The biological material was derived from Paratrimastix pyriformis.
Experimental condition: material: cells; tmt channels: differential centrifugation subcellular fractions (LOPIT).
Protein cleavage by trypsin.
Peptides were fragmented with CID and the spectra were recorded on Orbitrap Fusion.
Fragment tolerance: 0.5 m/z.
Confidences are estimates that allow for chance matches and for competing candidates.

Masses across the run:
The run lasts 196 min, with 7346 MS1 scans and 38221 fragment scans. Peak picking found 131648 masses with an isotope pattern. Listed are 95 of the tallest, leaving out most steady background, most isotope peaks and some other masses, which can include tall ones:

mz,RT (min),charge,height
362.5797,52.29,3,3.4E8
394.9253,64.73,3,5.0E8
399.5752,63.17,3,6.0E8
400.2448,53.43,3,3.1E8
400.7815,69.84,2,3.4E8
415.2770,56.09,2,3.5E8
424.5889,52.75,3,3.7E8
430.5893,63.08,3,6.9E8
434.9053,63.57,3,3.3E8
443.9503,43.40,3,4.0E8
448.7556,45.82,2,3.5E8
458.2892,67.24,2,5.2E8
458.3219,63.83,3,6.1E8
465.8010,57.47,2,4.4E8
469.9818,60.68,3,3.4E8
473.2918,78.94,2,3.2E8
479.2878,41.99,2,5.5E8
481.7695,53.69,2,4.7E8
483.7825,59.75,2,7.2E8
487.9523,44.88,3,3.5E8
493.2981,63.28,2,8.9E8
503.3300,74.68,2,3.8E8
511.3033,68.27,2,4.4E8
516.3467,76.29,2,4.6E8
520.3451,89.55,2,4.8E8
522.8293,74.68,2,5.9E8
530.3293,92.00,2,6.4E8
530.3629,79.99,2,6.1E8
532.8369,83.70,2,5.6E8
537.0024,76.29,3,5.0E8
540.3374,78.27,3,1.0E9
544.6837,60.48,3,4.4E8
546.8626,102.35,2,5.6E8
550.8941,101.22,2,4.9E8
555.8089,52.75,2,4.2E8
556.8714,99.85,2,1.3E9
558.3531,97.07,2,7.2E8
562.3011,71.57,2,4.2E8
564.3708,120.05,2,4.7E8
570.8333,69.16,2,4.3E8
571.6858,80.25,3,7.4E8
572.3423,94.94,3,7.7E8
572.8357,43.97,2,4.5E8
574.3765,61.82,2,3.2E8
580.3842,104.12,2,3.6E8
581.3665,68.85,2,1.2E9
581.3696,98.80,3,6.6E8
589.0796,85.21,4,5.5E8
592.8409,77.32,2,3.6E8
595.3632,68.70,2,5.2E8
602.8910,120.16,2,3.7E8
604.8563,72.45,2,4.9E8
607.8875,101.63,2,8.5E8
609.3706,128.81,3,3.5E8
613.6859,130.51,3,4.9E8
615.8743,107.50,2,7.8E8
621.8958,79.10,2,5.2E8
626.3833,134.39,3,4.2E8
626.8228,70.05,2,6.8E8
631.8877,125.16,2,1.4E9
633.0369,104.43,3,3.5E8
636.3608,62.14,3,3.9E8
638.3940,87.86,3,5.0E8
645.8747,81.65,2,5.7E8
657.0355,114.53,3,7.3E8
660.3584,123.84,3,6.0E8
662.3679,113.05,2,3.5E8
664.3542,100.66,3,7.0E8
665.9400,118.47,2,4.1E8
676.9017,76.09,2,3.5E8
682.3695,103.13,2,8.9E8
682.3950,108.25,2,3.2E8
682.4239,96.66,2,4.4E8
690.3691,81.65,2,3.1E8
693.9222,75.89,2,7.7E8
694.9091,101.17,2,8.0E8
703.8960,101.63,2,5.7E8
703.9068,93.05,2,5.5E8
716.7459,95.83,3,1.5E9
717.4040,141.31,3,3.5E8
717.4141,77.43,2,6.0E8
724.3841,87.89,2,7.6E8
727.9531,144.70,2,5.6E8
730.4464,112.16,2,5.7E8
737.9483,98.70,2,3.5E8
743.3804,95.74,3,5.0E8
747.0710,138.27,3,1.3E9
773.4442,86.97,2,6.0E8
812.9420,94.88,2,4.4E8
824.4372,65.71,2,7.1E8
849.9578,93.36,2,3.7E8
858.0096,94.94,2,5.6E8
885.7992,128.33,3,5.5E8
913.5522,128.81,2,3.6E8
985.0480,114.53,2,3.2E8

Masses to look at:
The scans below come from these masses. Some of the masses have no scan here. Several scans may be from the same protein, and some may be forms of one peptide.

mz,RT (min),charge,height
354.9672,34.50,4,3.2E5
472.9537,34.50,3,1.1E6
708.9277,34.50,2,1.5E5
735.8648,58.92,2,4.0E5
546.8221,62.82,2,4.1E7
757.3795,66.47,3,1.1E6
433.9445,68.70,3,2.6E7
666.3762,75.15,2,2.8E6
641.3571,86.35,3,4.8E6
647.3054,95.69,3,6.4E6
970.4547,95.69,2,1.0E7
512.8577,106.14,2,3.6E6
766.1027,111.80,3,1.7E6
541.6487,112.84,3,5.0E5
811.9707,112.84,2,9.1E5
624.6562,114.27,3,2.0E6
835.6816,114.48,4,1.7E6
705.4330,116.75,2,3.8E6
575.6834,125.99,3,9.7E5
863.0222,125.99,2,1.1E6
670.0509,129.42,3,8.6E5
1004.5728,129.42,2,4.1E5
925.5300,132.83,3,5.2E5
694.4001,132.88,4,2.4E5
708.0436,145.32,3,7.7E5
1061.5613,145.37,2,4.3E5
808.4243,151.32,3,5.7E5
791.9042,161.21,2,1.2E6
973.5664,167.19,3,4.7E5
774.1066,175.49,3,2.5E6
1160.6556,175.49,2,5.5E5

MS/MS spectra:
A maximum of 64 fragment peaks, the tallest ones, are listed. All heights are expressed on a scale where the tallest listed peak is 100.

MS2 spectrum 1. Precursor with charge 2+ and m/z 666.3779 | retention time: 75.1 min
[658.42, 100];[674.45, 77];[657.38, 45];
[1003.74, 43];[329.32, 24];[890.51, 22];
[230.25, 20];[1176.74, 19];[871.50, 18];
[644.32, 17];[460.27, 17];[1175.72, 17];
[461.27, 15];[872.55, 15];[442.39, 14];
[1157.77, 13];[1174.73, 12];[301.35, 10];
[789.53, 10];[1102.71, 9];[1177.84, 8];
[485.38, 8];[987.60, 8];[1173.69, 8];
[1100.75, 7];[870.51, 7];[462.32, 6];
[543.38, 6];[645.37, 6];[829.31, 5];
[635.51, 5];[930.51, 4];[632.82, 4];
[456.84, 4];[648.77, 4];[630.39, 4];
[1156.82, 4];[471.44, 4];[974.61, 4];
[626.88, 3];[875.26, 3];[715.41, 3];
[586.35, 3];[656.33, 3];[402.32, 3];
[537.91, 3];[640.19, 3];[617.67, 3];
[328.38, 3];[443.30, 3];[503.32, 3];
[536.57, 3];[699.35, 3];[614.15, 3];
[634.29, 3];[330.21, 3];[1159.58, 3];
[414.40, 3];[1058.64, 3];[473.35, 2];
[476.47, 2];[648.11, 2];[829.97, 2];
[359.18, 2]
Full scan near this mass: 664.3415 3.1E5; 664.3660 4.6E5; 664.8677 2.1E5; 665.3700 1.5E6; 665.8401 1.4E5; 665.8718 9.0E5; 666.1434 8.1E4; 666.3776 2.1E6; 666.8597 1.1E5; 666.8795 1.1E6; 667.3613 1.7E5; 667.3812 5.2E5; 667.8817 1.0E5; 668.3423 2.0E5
Candidate sequences: {"(tmt)-VLTDGNTGLGR": 0.99}
Source protein: RRM domain-containing protein (PAPYR_6691, A0ABQ8UH71)
Explained peaks: y4 at 402.32; y5 at 503.32; y7 at 674.45; y8 at 789.53; y9 at 890.51; y10 at 1003.74; b1 at 329.32; b2 at 442.39; b3 at 543.38; b4 at 658.42; b5 at 715.41; b7 at 930.51; b8 at 987.60; b9 at 1100.75; b10 at 1157.77; y5-H2O at 485.38; y7-H2O at 656.33; a1 at 301.35; a2 at 414.40; a4 at 630.39; precursor-H2O^2+ at 657.38; b2 iso1 at 443.30

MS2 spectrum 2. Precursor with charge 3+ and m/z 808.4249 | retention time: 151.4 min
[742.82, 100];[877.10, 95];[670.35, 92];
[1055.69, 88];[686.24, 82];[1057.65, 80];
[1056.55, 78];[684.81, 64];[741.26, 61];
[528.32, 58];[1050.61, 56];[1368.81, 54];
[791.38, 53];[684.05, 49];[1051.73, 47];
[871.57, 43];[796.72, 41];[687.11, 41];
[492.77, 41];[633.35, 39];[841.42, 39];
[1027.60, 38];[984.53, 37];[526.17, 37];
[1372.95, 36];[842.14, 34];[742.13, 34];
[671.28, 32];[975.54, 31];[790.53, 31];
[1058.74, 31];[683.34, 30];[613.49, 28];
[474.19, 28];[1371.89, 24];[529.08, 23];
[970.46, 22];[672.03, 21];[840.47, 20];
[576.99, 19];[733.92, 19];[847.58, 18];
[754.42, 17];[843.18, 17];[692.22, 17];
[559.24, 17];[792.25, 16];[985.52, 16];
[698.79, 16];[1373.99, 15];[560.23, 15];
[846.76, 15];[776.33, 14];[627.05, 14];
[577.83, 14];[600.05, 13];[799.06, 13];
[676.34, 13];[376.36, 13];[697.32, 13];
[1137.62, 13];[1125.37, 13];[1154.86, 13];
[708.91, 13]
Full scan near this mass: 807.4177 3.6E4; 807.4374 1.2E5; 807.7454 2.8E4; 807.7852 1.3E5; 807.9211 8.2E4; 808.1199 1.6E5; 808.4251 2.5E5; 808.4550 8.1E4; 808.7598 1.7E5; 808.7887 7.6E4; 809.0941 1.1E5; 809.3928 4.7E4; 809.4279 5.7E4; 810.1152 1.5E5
Candidate sequences: {"(tmt)-VGTEVVGLAPLMGYDFANGAGR": 0.90}
Source protein: Uncharacterized protein (PAPYR_4590, A0ABQ8UPS3)
Explained peaks: y5 at 474.19; y7 at 692.22; y9 at 970.46; y10 at 1027.60; y13 at 1368.81; y13^2+ at 684.81; b7 at 871.57; b8 at 984.53; b9 at 1055.69; b11^2+ at 633.35; b12^2+ at 698.79; b17^2+ at 975.54; b21^2+ at 1125.37; b5-H2O at 697.32; b8 iso1 at 985.52

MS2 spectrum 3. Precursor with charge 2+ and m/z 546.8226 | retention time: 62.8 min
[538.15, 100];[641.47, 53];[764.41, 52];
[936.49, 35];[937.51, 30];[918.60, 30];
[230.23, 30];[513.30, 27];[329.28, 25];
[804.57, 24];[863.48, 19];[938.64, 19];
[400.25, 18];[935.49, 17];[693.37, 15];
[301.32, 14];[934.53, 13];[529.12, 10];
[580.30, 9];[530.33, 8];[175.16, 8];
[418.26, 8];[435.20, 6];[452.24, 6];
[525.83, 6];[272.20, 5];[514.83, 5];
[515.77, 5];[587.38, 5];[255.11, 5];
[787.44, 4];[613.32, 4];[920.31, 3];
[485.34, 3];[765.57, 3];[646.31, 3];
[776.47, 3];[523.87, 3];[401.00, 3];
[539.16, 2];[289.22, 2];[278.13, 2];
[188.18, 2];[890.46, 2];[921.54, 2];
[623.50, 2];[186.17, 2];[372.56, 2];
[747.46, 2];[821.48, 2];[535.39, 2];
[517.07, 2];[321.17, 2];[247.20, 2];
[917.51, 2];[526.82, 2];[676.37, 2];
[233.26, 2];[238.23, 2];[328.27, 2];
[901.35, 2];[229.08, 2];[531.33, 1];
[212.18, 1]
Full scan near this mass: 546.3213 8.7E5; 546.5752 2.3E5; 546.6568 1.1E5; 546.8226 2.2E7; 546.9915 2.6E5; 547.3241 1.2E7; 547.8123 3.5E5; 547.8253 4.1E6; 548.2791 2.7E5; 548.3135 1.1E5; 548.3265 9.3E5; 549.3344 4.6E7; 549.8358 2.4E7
Candidate sequences: {"(tmt)-VALQYNR": 0.99}
Source protein: ornithine decarboxylase (PAPYR_3716, A0ABQ8UPN6)
Explained peaks: y1 at 175.16; y2 at 289.22; y3 at 452.24; y4 at 580.30; y5 at 693.37; y6 at 764.41; b1 at 329.28; b2 at 400.25; b3 at 513.30; b4 at 641.47; b5 at 804.57; b6 at 918.60; y2-NH3 at 272.20; y3-NH3 at 435.20; b4-H2O at 623.50; b5-NH3 at 787.44; a1 at 301.32; a3 at 485.34; a5 at 776.47; precursor-H2O^2+ at 538.15; y6 iso1 at 765.57

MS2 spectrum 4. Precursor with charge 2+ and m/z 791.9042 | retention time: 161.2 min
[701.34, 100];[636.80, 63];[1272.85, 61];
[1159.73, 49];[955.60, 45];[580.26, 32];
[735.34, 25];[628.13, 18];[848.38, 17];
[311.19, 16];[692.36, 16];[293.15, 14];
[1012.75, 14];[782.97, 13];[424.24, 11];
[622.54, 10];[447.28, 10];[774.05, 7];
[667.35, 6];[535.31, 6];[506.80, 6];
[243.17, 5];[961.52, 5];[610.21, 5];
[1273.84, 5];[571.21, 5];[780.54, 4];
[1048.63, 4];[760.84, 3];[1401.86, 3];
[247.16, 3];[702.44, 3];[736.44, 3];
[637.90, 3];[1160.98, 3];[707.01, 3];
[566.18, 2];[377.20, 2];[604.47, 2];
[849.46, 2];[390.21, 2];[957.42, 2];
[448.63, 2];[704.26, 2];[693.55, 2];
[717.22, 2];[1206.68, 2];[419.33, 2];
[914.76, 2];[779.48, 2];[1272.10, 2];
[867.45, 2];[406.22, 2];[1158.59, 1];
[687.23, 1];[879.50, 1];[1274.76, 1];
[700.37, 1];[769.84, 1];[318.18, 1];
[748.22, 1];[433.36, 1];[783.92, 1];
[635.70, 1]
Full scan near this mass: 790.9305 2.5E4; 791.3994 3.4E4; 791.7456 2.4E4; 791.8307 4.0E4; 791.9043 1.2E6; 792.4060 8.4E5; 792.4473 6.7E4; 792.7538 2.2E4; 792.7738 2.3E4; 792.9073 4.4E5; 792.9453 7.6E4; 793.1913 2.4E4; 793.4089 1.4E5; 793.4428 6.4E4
Candidate sequences: {"(tmt)-FGTSLGYGFIEY": 0.99}
Source protein: RRM domain-containing protein (PAPYR_6691, A0ABQ8UH71)
Explained peaks: y2 at 311.19; y3 at 424.24; y4 at 571.21; y5 at 628.13; y7 at 848.38; y8 at 961.52; y9 at 1048.63; b1 at 377.20; b3 at 535.31; b4 at 622.54; b5 at 735.34; b7 at 955.60; b8 at 1012.75; b9 at 1159.73; b10 at 1272.85; b11 at 1401.86; y2-H2O at 293.15; y5-H2O at 610.21; b4-H2O at 604.47; precursor-H2O^2+ at 782.97; b5 iso1 at 736.44; y7 iso1 at 849.46; b10 iso1 at 1273.84

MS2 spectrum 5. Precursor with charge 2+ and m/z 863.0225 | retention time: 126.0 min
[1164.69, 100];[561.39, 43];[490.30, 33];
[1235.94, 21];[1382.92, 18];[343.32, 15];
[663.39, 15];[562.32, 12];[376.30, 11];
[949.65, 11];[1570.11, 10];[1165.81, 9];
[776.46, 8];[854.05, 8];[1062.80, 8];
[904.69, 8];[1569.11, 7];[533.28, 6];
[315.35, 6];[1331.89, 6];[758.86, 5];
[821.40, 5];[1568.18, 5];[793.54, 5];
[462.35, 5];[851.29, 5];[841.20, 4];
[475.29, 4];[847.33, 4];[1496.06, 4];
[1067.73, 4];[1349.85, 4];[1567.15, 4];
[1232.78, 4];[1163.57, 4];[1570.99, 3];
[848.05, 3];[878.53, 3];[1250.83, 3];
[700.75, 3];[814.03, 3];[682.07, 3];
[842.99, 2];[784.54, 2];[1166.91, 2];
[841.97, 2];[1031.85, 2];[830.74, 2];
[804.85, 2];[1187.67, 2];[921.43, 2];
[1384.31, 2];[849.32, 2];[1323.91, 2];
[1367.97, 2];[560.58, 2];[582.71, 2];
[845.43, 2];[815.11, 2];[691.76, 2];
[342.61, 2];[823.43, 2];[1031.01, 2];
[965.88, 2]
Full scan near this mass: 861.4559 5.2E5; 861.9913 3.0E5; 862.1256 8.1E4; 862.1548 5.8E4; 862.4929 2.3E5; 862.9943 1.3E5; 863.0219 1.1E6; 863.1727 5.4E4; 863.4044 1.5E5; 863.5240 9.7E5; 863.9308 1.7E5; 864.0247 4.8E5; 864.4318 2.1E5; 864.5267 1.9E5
Candidate sequences: {"(tmt)-LFAPYGAITSVK(tmt)": 0.99}
Source protein: RRM domain-containing protein (PAPYR_6691, A0ABQ8UH71)
Explained peaks: y1 at 376.30; y2 at 475.29; y4 at 663.39; y5 at 776.46; y7 at 904.69; y8 at 1067.73; y9 at 1164.69; y10 at 1235.94; y11 at 1382.92; b1 at 343.32; b2 at 490.30; b3 at 561.39; b5 at 821.40; b6 at 878.53; b7 at 949.65; b8 at 1062.80; b9 at 1163.57; b10 at 1250.83; b11 at 1349.85; b10-H2O at 1232.78; b11-H2O at 1331.89; a1 at 315.35; a2 at 462.35; a3 at 533.28; a5 at 793.54; precursor-H2O^2+ at 854.05; y9 iso1 at 1165.81

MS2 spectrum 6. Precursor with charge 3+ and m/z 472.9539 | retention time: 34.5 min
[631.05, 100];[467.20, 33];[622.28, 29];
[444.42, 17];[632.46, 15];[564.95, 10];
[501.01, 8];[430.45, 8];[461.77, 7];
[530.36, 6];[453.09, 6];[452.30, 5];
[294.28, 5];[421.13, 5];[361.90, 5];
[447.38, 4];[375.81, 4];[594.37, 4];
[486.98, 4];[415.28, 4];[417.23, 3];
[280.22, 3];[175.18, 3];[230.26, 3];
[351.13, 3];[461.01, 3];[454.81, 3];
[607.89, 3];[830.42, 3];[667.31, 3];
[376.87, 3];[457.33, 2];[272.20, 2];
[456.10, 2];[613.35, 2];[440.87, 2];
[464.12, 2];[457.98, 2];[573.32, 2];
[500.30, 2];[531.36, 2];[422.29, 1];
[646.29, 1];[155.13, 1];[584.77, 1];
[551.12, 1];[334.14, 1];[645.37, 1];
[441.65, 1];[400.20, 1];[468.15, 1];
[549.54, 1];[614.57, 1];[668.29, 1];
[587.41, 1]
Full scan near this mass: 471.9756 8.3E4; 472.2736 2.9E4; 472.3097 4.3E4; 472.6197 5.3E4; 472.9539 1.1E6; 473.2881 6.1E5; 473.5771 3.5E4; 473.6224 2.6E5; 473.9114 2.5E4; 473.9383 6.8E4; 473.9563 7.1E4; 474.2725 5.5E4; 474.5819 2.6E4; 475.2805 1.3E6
Candidate sequences: {"(tmt)-K(tmt)YHIQNR": 0.99}
Source protein: U3 small nucleolar ribonucleoprotein IMP3 (PAPYR_6780, A0ABQ8UEH6)
Explained peaks: y1 at 175.18; y3 at 417.23; y4 at 530.36; y5 at 667.31; y6 at 830.42; b1^2+ at 294.28; b2^2+ at 375.81; b3^2+ at 444.42; b4^2+ at 501.01; b5^2+ at 564.95; b6^2+ at 622.28; precursor-H2O^3+ at 467.20; y4 iso1 at 531.36; y5 iso1 at 668.29

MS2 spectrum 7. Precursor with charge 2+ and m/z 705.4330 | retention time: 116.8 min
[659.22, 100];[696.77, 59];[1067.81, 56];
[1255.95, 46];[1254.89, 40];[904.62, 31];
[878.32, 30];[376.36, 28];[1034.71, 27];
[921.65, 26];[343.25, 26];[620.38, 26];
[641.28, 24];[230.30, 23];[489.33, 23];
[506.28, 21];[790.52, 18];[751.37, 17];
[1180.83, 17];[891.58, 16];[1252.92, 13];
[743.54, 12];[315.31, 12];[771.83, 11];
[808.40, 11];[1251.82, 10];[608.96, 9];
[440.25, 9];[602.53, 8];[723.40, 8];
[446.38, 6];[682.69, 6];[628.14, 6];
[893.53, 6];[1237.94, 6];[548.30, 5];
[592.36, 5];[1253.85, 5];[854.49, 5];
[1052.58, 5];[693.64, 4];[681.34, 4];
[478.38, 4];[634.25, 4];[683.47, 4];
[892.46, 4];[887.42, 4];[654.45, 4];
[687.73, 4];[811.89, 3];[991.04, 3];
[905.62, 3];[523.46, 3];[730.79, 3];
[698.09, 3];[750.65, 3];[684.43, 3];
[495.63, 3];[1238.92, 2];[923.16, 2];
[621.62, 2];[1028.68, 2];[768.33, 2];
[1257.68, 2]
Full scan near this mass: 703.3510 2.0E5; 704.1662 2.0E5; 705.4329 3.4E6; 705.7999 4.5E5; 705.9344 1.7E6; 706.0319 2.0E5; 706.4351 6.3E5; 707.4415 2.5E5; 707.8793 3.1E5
Candidate sequences: {"(tmt)-LYNMGLLK(tmt)": 0.99}
Source protein: U3 small nucleolar ribonucleoprotein IMP3 (PAPYR_6780, A0ABQ8UEH6)
Explained peaks: y1 at 376.36; y2 at 489.33; y3 at 602.53; y4 at 659.22; y5 at 790.52; y6 at 904.62; y7 at 1067.81; b1 at 343.25; b2 at 506.28; b3 at 620.38; b4 at 751.37; b5 at 808.40; b6 at 921.65; b7 at 1034.71; a1 at 315.31; a2 at 478.38; a3 at 592.36; a4 at 723.40; a6 at 893.53; precursor-H2O^2+ at 696.77; y6 iso1 at 905.62

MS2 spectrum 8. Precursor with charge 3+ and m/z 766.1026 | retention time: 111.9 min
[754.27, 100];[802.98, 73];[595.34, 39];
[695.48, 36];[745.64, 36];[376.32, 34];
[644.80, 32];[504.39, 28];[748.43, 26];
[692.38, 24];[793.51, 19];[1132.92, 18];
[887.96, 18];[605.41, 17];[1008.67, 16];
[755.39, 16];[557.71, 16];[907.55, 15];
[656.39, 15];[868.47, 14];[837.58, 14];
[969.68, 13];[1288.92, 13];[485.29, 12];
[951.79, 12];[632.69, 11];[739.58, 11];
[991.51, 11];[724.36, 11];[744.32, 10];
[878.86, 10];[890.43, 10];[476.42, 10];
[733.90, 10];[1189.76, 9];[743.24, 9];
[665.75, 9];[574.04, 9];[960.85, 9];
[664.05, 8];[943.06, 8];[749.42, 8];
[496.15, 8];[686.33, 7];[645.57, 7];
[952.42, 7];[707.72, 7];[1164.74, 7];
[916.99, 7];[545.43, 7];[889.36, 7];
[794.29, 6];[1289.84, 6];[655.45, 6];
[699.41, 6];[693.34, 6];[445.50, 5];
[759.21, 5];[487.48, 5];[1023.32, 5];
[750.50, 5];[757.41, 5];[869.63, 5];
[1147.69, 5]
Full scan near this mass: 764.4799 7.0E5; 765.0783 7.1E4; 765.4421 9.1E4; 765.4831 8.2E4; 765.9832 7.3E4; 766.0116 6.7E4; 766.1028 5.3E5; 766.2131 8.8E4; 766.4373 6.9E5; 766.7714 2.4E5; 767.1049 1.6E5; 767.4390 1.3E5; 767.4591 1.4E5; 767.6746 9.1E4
Candidate sequences: {"(tmt)-AVGLANLTYGVTNTSTQK(tmt)": 0.99}
Source protein: Glycerophosphodiesterase GDE1 (PAPYR_4997, A0ABQ8UIZ0)
Explained peaks: y1 at 376.32; y2 at 504.39; y3 at 605.41; y4 at 692.38; y5 at 793.51; y6 at 907.55; y7 at 1008.67; y9 at 1164.74; b7 at 868.47; b8 at 969.68; b10 at 1189.76; b10^2+ at 595.34; b11 at 1288.92; b11^2+ at 644.80; b12^2+ at 695.48; b14^2+ at 802.98; y2-NH3 at 487.48; y6-NH3 at 890.43; y7-NH3 at 991.51; y9-NH3 at 1147.69; y9-H2O^2+ at 574.04; y10-H2O^2+ at 655.45; b15-H2O^2+ at 837.58; y4 iso1 at 693.34; b7 iso1 at 869.63; b11 iso1 at 1289.84

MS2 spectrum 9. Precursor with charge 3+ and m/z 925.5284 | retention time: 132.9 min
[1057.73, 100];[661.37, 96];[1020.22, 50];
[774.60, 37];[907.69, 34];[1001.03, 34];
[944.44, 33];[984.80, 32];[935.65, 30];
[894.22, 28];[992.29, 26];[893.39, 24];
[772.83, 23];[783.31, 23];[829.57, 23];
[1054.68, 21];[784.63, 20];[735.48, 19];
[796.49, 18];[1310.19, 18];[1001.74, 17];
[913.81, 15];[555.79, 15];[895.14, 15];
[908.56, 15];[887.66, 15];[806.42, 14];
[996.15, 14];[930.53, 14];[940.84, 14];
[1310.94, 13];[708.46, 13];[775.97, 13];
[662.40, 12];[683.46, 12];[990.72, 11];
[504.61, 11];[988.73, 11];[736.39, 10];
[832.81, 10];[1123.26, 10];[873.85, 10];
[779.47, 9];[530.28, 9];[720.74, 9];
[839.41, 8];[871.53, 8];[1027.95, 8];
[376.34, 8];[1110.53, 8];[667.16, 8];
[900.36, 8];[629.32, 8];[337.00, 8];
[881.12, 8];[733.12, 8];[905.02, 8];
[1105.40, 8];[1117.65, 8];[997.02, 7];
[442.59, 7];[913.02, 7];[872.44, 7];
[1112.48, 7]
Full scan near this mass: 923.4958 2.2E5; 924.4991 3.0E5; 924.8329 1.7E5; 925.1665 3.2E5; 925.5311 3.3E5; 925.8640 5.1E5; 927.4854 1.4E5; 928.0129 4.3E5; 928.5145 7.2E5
Candidate sequences: {"(tmt)-SNVVWDK(tmt)QEIETIIPMGK(tmt)": 0.99}
Source protein: ornithine decarboxylase (PAPYR_3716, A0ABQ8UPN6)
Explained peaks: y1 at 376.34; y4 at 661.37; y5 at 774.60; y6 at 887.66; y7 at 988.73; y8 at 1117.65; y15^2+ at 1123.26; b3 at 530.28; b4 at 629.32; b6 at 930.53; b8^2+ at 708.46; b9^2+ at 772.83; b10^2+ at 829.57; b11^2+ at 894.22; b12^2+ at 944.44; b13^2+ at 1001.03; b14^2+ at 1057.73; b12-H2O^2+ at 935.65; b13-H2O^2+ at 992.29; y4 iso1 at 662.40

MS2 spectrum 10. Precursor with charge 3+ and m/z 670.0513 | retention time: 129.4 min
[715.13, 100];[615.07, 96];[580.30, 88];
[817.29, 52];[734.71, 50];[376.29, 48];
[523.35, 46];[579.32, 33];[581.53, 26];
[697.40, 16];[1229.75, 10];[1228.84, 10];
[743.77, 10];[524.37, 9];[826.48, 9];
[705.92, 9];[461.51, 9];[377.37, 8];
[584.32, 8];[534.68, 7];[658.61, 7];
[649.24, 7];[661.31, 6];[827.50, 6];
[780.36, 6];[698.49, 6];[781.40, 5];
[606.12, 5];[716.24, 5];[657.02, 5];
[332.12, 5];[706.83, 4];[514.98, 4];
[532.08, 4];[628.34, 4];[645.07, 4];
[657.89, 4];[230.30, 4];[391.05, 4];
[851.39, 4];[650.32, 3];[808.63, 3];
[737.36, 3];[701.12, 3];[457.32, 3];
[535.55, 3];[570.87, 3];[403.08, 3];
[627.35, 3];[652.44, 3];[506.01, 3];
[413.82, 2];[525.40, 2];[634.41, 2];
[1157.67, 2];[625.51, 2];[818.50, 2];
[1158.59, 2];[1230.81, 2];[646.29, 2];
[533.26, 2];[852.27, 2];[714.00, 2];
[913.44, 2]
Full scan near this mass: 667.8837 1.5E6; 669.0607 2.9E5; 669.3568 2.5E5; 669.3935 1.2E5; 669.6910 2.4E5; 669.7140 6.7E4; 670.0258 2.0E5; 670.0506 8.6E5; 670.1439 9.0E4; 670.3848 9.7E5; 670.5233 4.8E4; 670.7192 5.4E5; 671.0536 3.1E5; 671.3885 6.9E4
Candidate sequences: {"(tmt)-QLLIESDEAISGFK(tmt)": 0.99}
Source protein: NADH:flavin oxidoreductase (PAPYR_2387, A0ABQ8UQ89)
Explained peaks: y1 at 376.29; y2 at 523.35; y3 at 580.30; y5 at 780.36; y6 at 851.39; b3 at 584.32; b4 at 697.40; b5 at 826.48; b6 at 913.44; b8 at 1157.67; b8^2+ at 579.32; b9^2+ at 615.07; b11^2+ at 715.13; b12^2+ at 743.77; b13^2+ at 817.29; b11-H2O^2+ at 705.92; y1 iso1 at 377.37; y2 iso1 at 524.37; b4 iso1 at 698.49; b5 iso1 at 827.50; y6 iso1 at 852.27

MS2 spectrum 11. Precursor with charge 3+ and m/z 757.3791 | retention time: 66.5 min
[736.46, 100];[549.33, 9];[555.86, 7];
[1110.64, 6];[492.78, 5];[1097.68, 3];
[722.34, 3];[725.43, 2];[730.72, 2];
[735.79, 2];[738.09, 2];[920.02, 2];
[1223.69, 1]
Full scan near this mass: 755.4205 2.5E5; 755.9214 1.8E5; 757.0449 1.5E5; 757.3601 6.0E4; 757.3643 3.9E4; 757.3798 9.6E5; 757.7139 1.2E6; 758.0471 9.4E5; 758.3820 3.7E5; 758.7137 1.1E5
Candidate sequences: unknown

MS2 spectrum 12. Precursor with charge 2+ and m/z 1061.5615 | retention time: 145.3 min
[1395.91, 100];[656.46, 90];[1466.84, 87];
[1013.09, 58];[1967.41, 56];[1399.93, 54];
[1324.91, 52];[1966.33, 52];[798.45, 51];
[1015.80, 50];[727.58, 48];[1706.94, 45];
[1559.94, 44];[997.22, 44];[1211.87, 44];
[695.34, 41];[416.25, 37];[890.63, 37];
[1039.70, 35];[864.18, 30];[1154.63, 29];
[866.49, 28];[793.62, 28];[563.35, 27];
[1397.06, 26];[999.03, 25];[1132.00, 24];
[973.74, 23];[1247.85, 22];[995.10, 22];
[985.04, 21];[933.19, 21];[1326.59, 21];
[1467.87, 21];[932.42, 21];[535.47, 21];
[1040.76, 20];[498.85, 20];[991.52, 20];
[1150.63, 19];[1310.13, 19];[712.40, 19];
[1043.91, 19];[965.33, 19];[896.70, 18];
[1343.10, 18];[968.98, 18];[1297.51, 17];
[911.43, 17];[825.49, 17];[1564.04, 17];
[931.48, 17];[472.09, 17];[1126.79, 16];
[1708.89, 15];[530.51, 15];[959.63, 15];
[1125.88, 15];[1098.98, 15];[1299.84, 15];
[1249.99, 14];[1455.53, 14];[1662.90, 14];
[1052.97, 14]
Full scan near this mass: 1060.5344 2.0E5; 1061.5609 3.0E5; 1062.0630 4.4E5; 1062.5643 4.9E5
Candidate sequences: {"(tmt)-WFC(cam)GGC(cam)LTLAAPVIATR": 0.99}
Source protein: ornithine decarboxylase (PAPYR_3716, A0ABQ8UPN6)
Explained peaks: y6 at 656.46; y7 at 727.58; y8 at 798.45; y11 at 1125.88; y13 at 1343.10; y14 at 1399.93; y15 at 1559.94; y16 at 1706.94; b1 at 416.25; b2 at 563.35; b8 at 1211.87; b9 at 1324.91; b10 at 1395.91; b11 at 1466.84; b12 at 1564.04; b13 at 1662.90; a2 at 535.47; a3 at 695.34; precursor-H2O^2+ at 1052.97; b10 iso1 at 1397.06; b11 iso1 at 1467.87

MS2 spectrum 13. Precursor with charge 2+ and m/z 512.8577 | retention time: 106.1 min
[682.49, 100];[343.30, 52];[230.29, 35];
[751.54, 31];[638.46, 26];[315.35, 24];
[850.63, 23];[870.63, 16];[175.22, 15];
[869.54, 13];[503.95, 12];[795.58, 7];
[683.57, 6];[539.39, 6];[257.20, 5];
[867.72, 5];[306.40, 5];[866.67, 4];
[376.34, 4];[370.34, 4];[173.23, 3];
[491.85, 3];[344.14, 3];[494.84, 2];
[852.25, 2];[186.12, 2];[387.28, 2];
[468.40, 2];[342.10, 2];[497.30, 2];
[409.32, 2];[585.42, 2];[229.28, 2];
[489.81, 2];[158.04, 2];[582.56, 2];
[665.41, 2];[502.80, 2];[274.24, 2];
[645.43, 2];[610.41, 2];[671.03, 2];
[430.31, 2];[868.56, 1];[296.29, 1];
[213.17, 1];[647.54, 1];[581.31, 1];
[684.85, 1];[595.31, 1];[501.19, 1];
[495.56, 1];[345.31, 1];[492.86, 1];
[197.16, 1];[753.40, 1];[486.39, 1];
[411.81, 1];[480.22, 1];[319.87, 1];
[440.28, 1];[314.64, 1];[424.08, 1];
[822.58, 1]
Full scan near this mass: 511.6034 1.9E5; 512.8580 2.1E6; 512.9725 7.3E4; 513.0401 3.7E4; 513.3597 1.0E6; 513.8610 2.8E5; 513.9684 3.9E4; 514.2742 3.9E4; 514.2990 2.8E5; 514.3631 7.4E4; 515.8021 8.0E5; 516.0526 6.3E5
Candidate sequences: {"(tmt)-LPVVLVR": 0.99}
Source protein: U3 small nucleolar ribonucleoprotein IMP3 (PAPYR_6780, A0ABQ8UEH6)
Explained peaks: y1 at 175.22; y3 at 387.28; y6 at 682.49; b1 at 343.30; b3 at 539.39; b4 at 638.46; b5 at 751.54; b6 at 850.63; y2-NH3 at 257.20; y3-NH3 at 370.34; a1 at 315.35; precursor-H2O^2+ at 503.95; y6 iso1 at 683.57

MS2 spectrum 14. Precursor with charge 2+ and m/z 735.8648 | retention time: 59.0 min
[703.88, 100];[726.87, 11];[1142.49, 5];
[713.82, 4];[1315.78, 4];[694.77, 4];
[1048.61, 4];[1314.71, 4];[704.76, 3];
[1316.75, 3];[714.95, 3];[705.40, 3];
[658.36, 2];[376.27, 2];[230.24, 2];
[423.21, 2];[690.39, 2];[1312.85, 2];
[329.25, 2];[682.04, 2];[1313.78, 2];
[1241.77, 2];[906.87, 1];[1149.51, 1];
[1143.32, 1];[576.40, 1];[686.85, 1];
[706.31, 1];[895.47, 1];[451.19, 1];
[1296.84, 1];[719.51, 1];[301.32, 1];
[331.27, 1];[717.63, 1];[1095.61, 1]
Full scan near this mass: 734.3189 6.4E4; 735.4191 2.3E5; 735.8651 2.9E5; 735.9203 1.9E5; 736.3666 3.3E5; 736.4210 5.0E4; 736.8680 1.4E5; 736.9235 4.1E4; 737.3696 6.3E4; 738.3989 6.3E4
Candidate sequences: {"(tmt)-VGSGGC(cam)TAETFR": 0.70}
Source protein: ornithine decarboxylase (PAPYR_3716, A0ABQ8UPN6), if the peptide is right
Explained peaks: y3 at 423.21; y11 at 1142.49; b1 at 329.25; b9 at 1048.61; b10 at 1149.51; precursor-H2O^2+ at 726.87; y11 iso1 at 1143.32

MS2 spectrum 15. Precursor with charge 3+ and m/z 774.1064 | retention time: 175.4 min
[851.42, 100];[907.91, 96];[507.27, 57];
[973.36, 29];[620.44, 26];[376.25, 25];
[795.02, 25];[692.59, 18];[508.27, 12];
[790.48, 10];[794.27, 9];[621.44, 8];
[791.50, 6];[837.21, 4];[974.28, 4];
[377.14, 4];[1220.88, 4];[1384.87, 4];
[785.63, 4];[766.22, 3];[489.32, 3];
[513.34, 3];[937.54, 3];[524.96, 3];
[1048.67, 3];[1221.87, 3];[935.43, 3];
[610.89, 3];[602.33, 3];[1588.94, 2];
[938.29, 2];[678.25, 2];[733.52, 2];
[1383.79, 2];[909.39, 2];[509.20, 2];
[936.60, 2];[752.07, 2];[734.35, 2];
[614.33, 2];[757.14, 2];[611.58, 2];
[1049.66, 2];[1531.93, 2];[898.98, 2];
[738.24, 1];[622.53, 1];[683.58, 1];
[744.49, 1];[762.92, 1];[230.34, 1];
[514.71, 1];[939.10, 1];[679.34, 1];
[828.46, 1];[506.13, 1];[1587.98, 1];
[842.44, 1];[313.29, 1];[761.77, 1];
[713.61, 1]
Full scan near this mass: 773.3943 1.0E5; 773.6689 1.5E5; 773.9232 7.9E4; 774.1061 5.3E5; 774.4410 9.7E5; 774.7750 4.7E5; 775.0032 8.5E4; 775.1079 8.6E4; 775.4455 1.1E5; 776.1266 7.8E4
Candidate sequences: {"(tmt)-LGITGTYLGDYFGILMK(tmt)": 0.99}
Source protein: Phosphatidylethanolamine N-methyltransferase (PAPYR_8872, A0ABQ8UDT8)
Explained peaks: y1 at 376.25; y2 at 507.27; y3 at 620.44; y4 at 733.52; y5 at 790.48; y6 at 937.54; b3 at 513.34; b7 at 935.43; b8 at 1048.67; b8^2+ at 524.96; b10^2+ at 610.89; b11 at 1383.79; b11^2+ at 692.59; b13^2+ at 794.27; b14^2+ at 851.42; b15^2+ at 907.91; b16^2+ at 973.36; y2-H2O at 489.32; b13-H2O^2+ at 785.63; y1 iso1 at 377.14; y2 iso1 at 508.27; y3 iso1 at 621.44; y5 iso1 at 791.50; b7 iso1 at 936.60; b8 iso1 at 1049.66

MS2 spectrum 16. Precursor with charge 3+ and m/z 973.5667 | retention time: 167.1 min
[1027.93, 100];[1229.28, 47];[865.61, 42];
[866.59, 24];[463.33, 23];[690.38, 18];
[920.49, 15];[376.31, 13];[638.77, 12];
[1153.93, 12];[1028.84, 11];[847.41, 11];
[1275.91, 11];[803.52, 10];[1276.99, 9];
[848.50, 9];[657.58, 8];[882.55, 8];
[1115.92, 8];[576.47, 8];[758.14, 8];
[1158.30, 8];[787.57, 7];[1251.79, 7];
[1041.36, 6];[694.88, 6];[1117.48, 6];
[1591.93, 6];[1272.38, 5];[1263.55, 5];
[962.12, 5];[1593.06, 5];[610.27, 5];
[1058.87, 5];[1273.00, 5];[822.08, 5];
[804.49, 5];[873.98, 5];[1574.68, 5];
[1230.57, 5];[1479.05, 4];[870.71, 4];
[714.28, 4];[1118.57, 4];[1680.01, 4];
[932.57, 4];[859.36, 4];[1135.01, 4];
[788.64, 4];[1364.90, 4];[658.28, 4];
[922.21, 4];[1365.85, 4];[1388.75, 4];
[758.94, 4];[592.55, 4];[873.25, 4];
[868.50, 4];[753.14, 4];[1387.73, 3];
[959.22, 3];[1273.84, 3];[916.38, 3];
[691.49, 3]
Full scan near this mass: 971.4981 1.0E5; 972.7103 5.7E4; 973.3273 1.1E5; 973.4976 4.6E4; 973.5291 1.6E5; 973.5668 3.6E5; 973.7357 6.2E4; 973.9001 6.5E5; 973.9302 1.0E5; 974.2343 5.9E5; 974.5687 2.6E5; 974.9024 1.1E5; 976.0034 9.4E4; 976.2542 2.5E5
Candidate sequences: {"AAIPVAQTLPPVDEQLPVYLINLSK(tmt)": 0.99}
Source protein: ornithine decarboxylase (PAPYR_3716, A0ABQ8UPN6)
Explained peaks: y1 at 376.31; y2 at 463.33; y3 at 576.47; y4 at 690.38; y5 at 803.52; y9 at 1275.91; y9^2+ at 638.77; y16^2+ at 1027.93; y18^2+ at 1135.01; b9 at 865.61; b18^2+ at 920.49; b20^2+ at 1058.87; b24^2+ at 1272.38; b9-H2O at 847.41; y4 iso1 at 691.49; y5 iso1 at 804.49; b9 iso1 at 866.59; y9 iso1 at 1276.99

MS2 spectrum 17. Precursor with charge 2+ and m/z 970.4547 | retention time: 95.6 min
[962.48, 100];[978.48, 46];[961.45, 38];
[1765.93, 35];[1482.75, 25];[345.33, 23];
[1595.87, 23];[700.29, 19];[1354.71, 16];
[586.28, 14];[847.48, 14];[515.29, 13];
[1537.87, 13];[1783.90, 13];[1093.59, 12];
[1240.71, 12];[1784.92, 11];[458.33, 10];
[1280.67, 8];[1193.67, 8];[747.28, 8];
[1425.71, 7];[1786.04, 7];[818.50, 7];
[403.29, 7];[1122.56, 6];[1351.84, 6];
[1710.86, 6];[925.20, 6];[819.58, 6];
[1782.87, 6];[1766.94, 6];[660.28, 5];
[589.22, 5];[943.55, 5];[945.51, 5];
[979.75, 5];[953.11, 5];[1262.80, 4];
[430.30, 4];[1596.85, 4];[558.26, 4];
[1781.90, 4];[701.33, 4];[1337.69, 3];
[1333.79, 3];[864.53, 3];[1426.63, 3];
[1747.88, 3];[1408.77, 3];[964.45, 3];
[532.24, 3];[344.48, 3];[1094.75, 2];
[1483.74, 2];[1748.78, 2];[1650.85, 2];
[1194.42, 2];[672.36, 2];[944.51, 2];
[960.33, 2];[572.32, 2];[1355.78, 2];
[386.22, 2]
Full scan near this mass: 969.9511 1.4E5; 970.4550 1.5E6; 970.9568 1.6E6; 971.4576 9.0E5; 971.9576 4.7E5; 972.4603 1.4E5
Candidate sequences: {"(tmt)-DLGANFDC(cam)ASAGEIDR": 0.99}
Source protein: ornithine decarboxylase (PAPYR_3716, A0ABQ8UPN6)
Explained peaks: y3 at 403.29; y4 at 532.24; y5 at 589.22; y6 at 660.28; y7 at 747.28; y8 at 818.50; y9 at 978.48; y10 at 1093.59; y11 at 1240.71; y12 at 1354.71; y13 at 1425.71; y14 at 1482.75; y15 at 1595.87; b1 at 345.33; b2 at 458.33; b4 at 586.28; b5 at 700.29; b6 at 847.48; b7 at 962.48; b8 at 1122.56; b9 at 1193.67; b10 at 1280.67; b11 at 1351.84; b13 at 1537.87; b14 at 1650.85; b15 at 1765.93; y3-NH3 at 386.22; y5-NH3 at 572.32; y12-NH3 at 1337.69; b7-NH3 at 945.51; b10-H2O at 1262.80; b11-H2O at 1333.79; b15-H2O at 1747.88; a2 at 430.30; a5 at 672.36; b3 or y4-NH3 at 515.29; precursor-H2O^2+ at 961.45; b5 iso1 at 701.33; y10 iso1 at 1094.75; y12 iso1 at 1355.78; y13 iso1 at 1426.63; y14 iso1 at 1483.74; y15 iso1 at 1596.85; b15 iso1 at 1766.94

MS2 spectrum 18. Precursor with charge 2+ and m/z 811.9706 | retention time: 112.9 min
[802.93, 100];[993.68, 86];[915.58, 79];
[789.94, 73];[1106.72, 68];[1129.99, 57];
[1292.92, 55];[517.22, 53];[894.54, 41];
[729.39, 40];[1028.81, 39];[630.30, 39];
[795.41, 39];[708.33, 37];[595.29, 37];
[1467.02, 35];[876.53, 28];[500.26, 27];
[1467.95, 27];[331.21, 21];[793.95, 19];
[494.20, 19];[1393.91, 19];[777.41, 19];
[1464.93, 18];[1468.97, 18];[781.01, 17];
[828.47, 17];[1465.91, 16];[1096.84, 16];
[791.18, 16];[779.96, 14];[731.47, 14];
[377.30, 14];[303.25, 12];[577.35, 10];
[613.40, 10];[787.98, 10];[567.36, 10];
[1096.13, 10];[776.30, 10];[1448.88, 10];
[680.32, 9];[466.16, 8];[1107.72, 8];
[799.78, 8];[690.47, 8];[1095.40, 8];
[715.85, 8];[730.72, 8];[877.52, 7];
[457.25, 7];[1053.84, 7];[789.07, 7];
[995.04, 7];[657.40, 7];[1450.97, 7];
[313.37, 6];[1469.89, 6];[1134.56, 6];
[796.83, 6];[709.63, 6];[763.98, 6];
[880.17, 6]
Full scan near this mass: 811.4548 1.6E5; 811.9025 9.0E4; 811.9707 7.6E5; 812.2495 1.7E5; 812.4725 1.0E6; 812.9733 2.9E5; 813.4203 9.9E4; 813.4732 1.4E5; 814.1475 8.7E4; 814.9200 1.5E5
Candidate sequences: {"(tmt)-TYTLSVVLPTGSR": 0.99}
Source protein: Glycerophosphodiesterase GDE1 (PAPYR_4997, A0ABQ8UIZ0)
Explained peaks: y5 at 517.22; y6 at 630.30; y7 at 729.39; y8 at 828.47; y9 at 915.58; y10 at 1028.81; y11 at 1129.99; y12 at 1292.92; b1 at 331.21; b2 at 494.20; b3 at 595.29; b4 at 708.33; b5 at 795.41; b6 at 894.54; b7 at 993.68; b8 at 1106.72; b12 at 1448.88; y5-NH3 at 500.26; y6-NH3 at 613.40; b3-H2O at 577.35; b4-H2O at 690.47; b5-H2O at 777.41; b6-H2O at 876.53; a1 at 303.25; a2 at 466.16; a3 at 567.36; a4 at 680.32; precursor-H2O^2+ at 802.93; b6-H2O iso1 at 877.52; b8 iso1 at 1107.72

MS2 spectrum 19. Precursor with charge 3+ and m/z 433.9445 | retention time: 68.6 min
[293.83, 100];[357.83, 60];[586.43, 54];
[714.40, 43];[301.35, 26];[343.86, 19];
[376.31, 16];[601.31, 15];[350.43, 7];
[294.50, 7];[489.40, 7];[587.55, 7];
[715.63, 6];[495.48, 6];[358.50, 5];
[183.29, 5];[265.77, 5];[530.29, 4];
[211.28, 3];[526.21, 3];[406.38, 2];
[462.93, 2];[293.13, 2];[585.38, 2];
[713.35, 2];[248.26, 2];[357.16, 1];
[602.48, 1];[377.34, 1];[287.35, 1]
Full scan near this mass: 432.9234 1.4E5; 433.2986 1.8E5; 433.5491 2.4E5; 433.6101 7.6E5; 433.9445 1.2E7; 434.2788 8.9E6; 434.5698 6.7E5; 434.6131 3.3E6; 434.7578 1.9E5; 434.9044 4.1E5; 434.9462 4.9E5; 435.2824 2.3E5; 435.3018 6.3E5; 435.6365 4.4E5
Candidate sequences: {"(tmt)-FPIIHSK(tmt)": 0.60, "(tmt)-QWPGLIK(tmt)": 0.10}
Another sequence also explains some of the peaks.
Source protein: Amine-terminal domain guanylate-binding protein (PAPYR_8473, A0ABQ8UDA4), if the peptide is right
Explained peaks (top candidate): y1 at 376.31; y4 at 713.35

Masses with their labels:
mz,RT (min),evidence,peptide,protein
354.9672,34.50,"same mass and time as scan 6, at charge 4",(tmt)-K(tmt)YHIQNR,U3 small nucleolar ribonucleoprotein IMP3 (A0ABQ8UEH6)
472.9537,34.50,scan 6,(tmt)-K(tmt)YHIQNR,U3 small nucleolar ribonucleoprotein IMP3 (A0ABQ8UEH6)
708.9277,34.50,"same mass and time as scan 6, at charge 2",(tmt)-K(tmt)YHIQNR,U3 small nucleolar ribonucleoprotein IMP3 (A0ABQ8UEH6)
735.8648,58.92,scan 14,(tmt)-VGSGGC(cam)TAETFR (uncertain),"ornithine decarboxylase (A0ABQ8UPN6), if the peptide is right"
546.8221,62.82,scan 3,(tmt)-VALQYNR,ornithine decarboxylase (A0ABQ8UPN6)
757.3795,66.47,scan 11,not assigned,-
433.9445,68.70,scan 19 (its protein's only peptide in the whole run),(tmt)-FPIIHSK(tmt) (uncertain),"Amine-terminal domain guanylate-binding protein (A0ABQ8UDA4), if the peptide is right (rests on one peptide)"
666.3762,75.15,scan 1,(tmt)-VLTDGNTGLGR,RRM domain-containing protein (A0ABQ8UH71)
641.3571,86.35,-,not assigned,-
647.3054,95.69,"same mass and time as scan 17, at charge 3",(tmt)-DLGANFDC(cam)ASAGEIDR,ornithine decarboxylase (A0ABQ8UPN6)
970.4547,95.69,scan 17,(tmt)-DLGANFDC(cam)ASAGEIDR,ornithine decarboxylase (A0ABQ8UPN6)
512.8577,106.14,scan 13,(tmt)-LPVVLVR,U3 small nucleolar ribonucleoprotein IMP3 (A0ABQ8UEH6)
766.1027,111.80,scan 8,(tmt)-AVGLANLTYGVTNTSTQK(tmt),Glycerophosphodiesterase GDE1 (A0ABQ8UIZ0)
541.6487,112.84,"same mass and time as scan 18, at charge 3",(tmt)-TYTLSVVLPTGSR,Glycerophosphodiesterase GDE1 (A0ABQ8UIZ0)
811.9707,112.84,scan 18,(tmt)-TYTLSVVLPTGSR,Glycerophosphodiesterase GDE1 (A0ABQ8UIZ0)
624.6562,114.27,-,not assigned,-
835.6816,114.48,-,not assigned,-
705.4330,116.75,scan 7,(tmt)-LYNMGLLK(tmt),U3 small nucleolar ribonucleoprotein IMP3 (A0ABQ8UEH6)
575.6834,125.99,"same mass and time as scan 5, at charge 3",(tmt)-LFAPYGAITSVK(tmt),RRM domain-containing protein (A0ABQ8UH71)
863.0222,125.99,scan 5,(tmt)-LFAPYGAITSVK(tmt),RRM domain-containing protein (A0ABQ8UH71)
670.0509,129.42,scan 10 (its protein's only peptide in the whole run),(tmt)-QLLIESDEAISGFK(tmt),NADH:flavin oxidoreductase (A0ABQ8UQ89) (rests on one peptide)
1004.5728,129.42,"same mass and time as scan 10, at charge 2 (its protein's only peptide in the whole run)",(tmt)-QLLIESDEAISGFK(tmt),NADH:flavin oxidoreductase (A0ABQ8UQ89) (rests on one peptide)
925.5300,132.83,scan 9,(tmt)-SNVVWDK(tmt)QEIETIIPMGK(tmt),ornithine decarboxylase (A0ABQ8UPN6)
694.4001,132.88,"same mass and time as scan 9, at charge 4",(tmt)-SNVVWDK(tmt)QEIETIIPMGK(tmt),ornithine decarboxylase (A0ABQ8UPN6)
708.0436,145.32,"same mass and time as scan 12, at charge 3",(tmt)-WFC(cam)GGC(cam)LTLAAPVIATR,ornithine decarboxylase (A0ABQ8UPN6)
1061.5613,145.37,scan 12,(tmt)-WFC(cam)GGC(cam)LTLAAPVIATR,ornithine decarboxylase (A0ABQ8UPN6)
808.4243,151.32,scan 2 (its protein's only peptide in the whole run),(tmt)-VGTEVVGLAPLMGYDFANGAGR,Uncharacterized protein (A0ABQ8UPS3) (rests on one peptide)
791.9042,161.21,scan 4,(tmt)-FGTSLGYGFIEY,RRM domain-containing protein (A0ABQ8UH71)
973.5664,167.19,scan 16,AAIPVAQTLPPVDEQLPVYLINLSK(tmt),ornithine decarboxylase (A0ABQ8UPN6)
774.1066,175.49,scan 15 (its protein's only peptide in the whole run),(tmt)-LGITGTYLGDYFGILMK(tmt),Phosphatidylethanolamine N-methyltransferase (A0ABQ8UDT8) (rests on one peptide)
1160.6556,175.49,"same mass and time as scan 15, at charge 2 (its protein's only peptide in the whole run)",(tmt)-LGITGTYLGDYFGILMK(tmt),Phosphatidylethanolamine N-methyltransferase (A0ABQ8UDT8) (rests on one peptide)

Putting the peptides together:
- Scans 1, 4 and 5: 3 peptides of RRM domain-containing protein (PAPYR_6691, A0ABQ8UH71). These scans cover residues 52-63, 132-142 and 262-273 of its 340 residues.
- Scans 3, 9, 12, 16 and 17: 5 peptides of ornithine decarboxylase (PAPYR_3716, A0ABQ8UPN6). These scans cover residues 20-51, 79-94, 269-285 and 304-321 of its 400 residues. Scan 14 may belong here too.
- Scans 6, 7 and 13: 3 peptides of U3 small nucleolar ribonucleoprotein IMP3 (PAPYR_6780, A0ABQ8UEH6). These scans cover residues 35-41, 82-89 and 110-116 of its 183 residues.
- Scans 8 and 18: 2 peptides of Glycerophosphodiesterase GDE1 (PAPYR_4997, A0ABQ8UIZ0). These scans cover residues 50-62 and 641-658 of its 719 residues.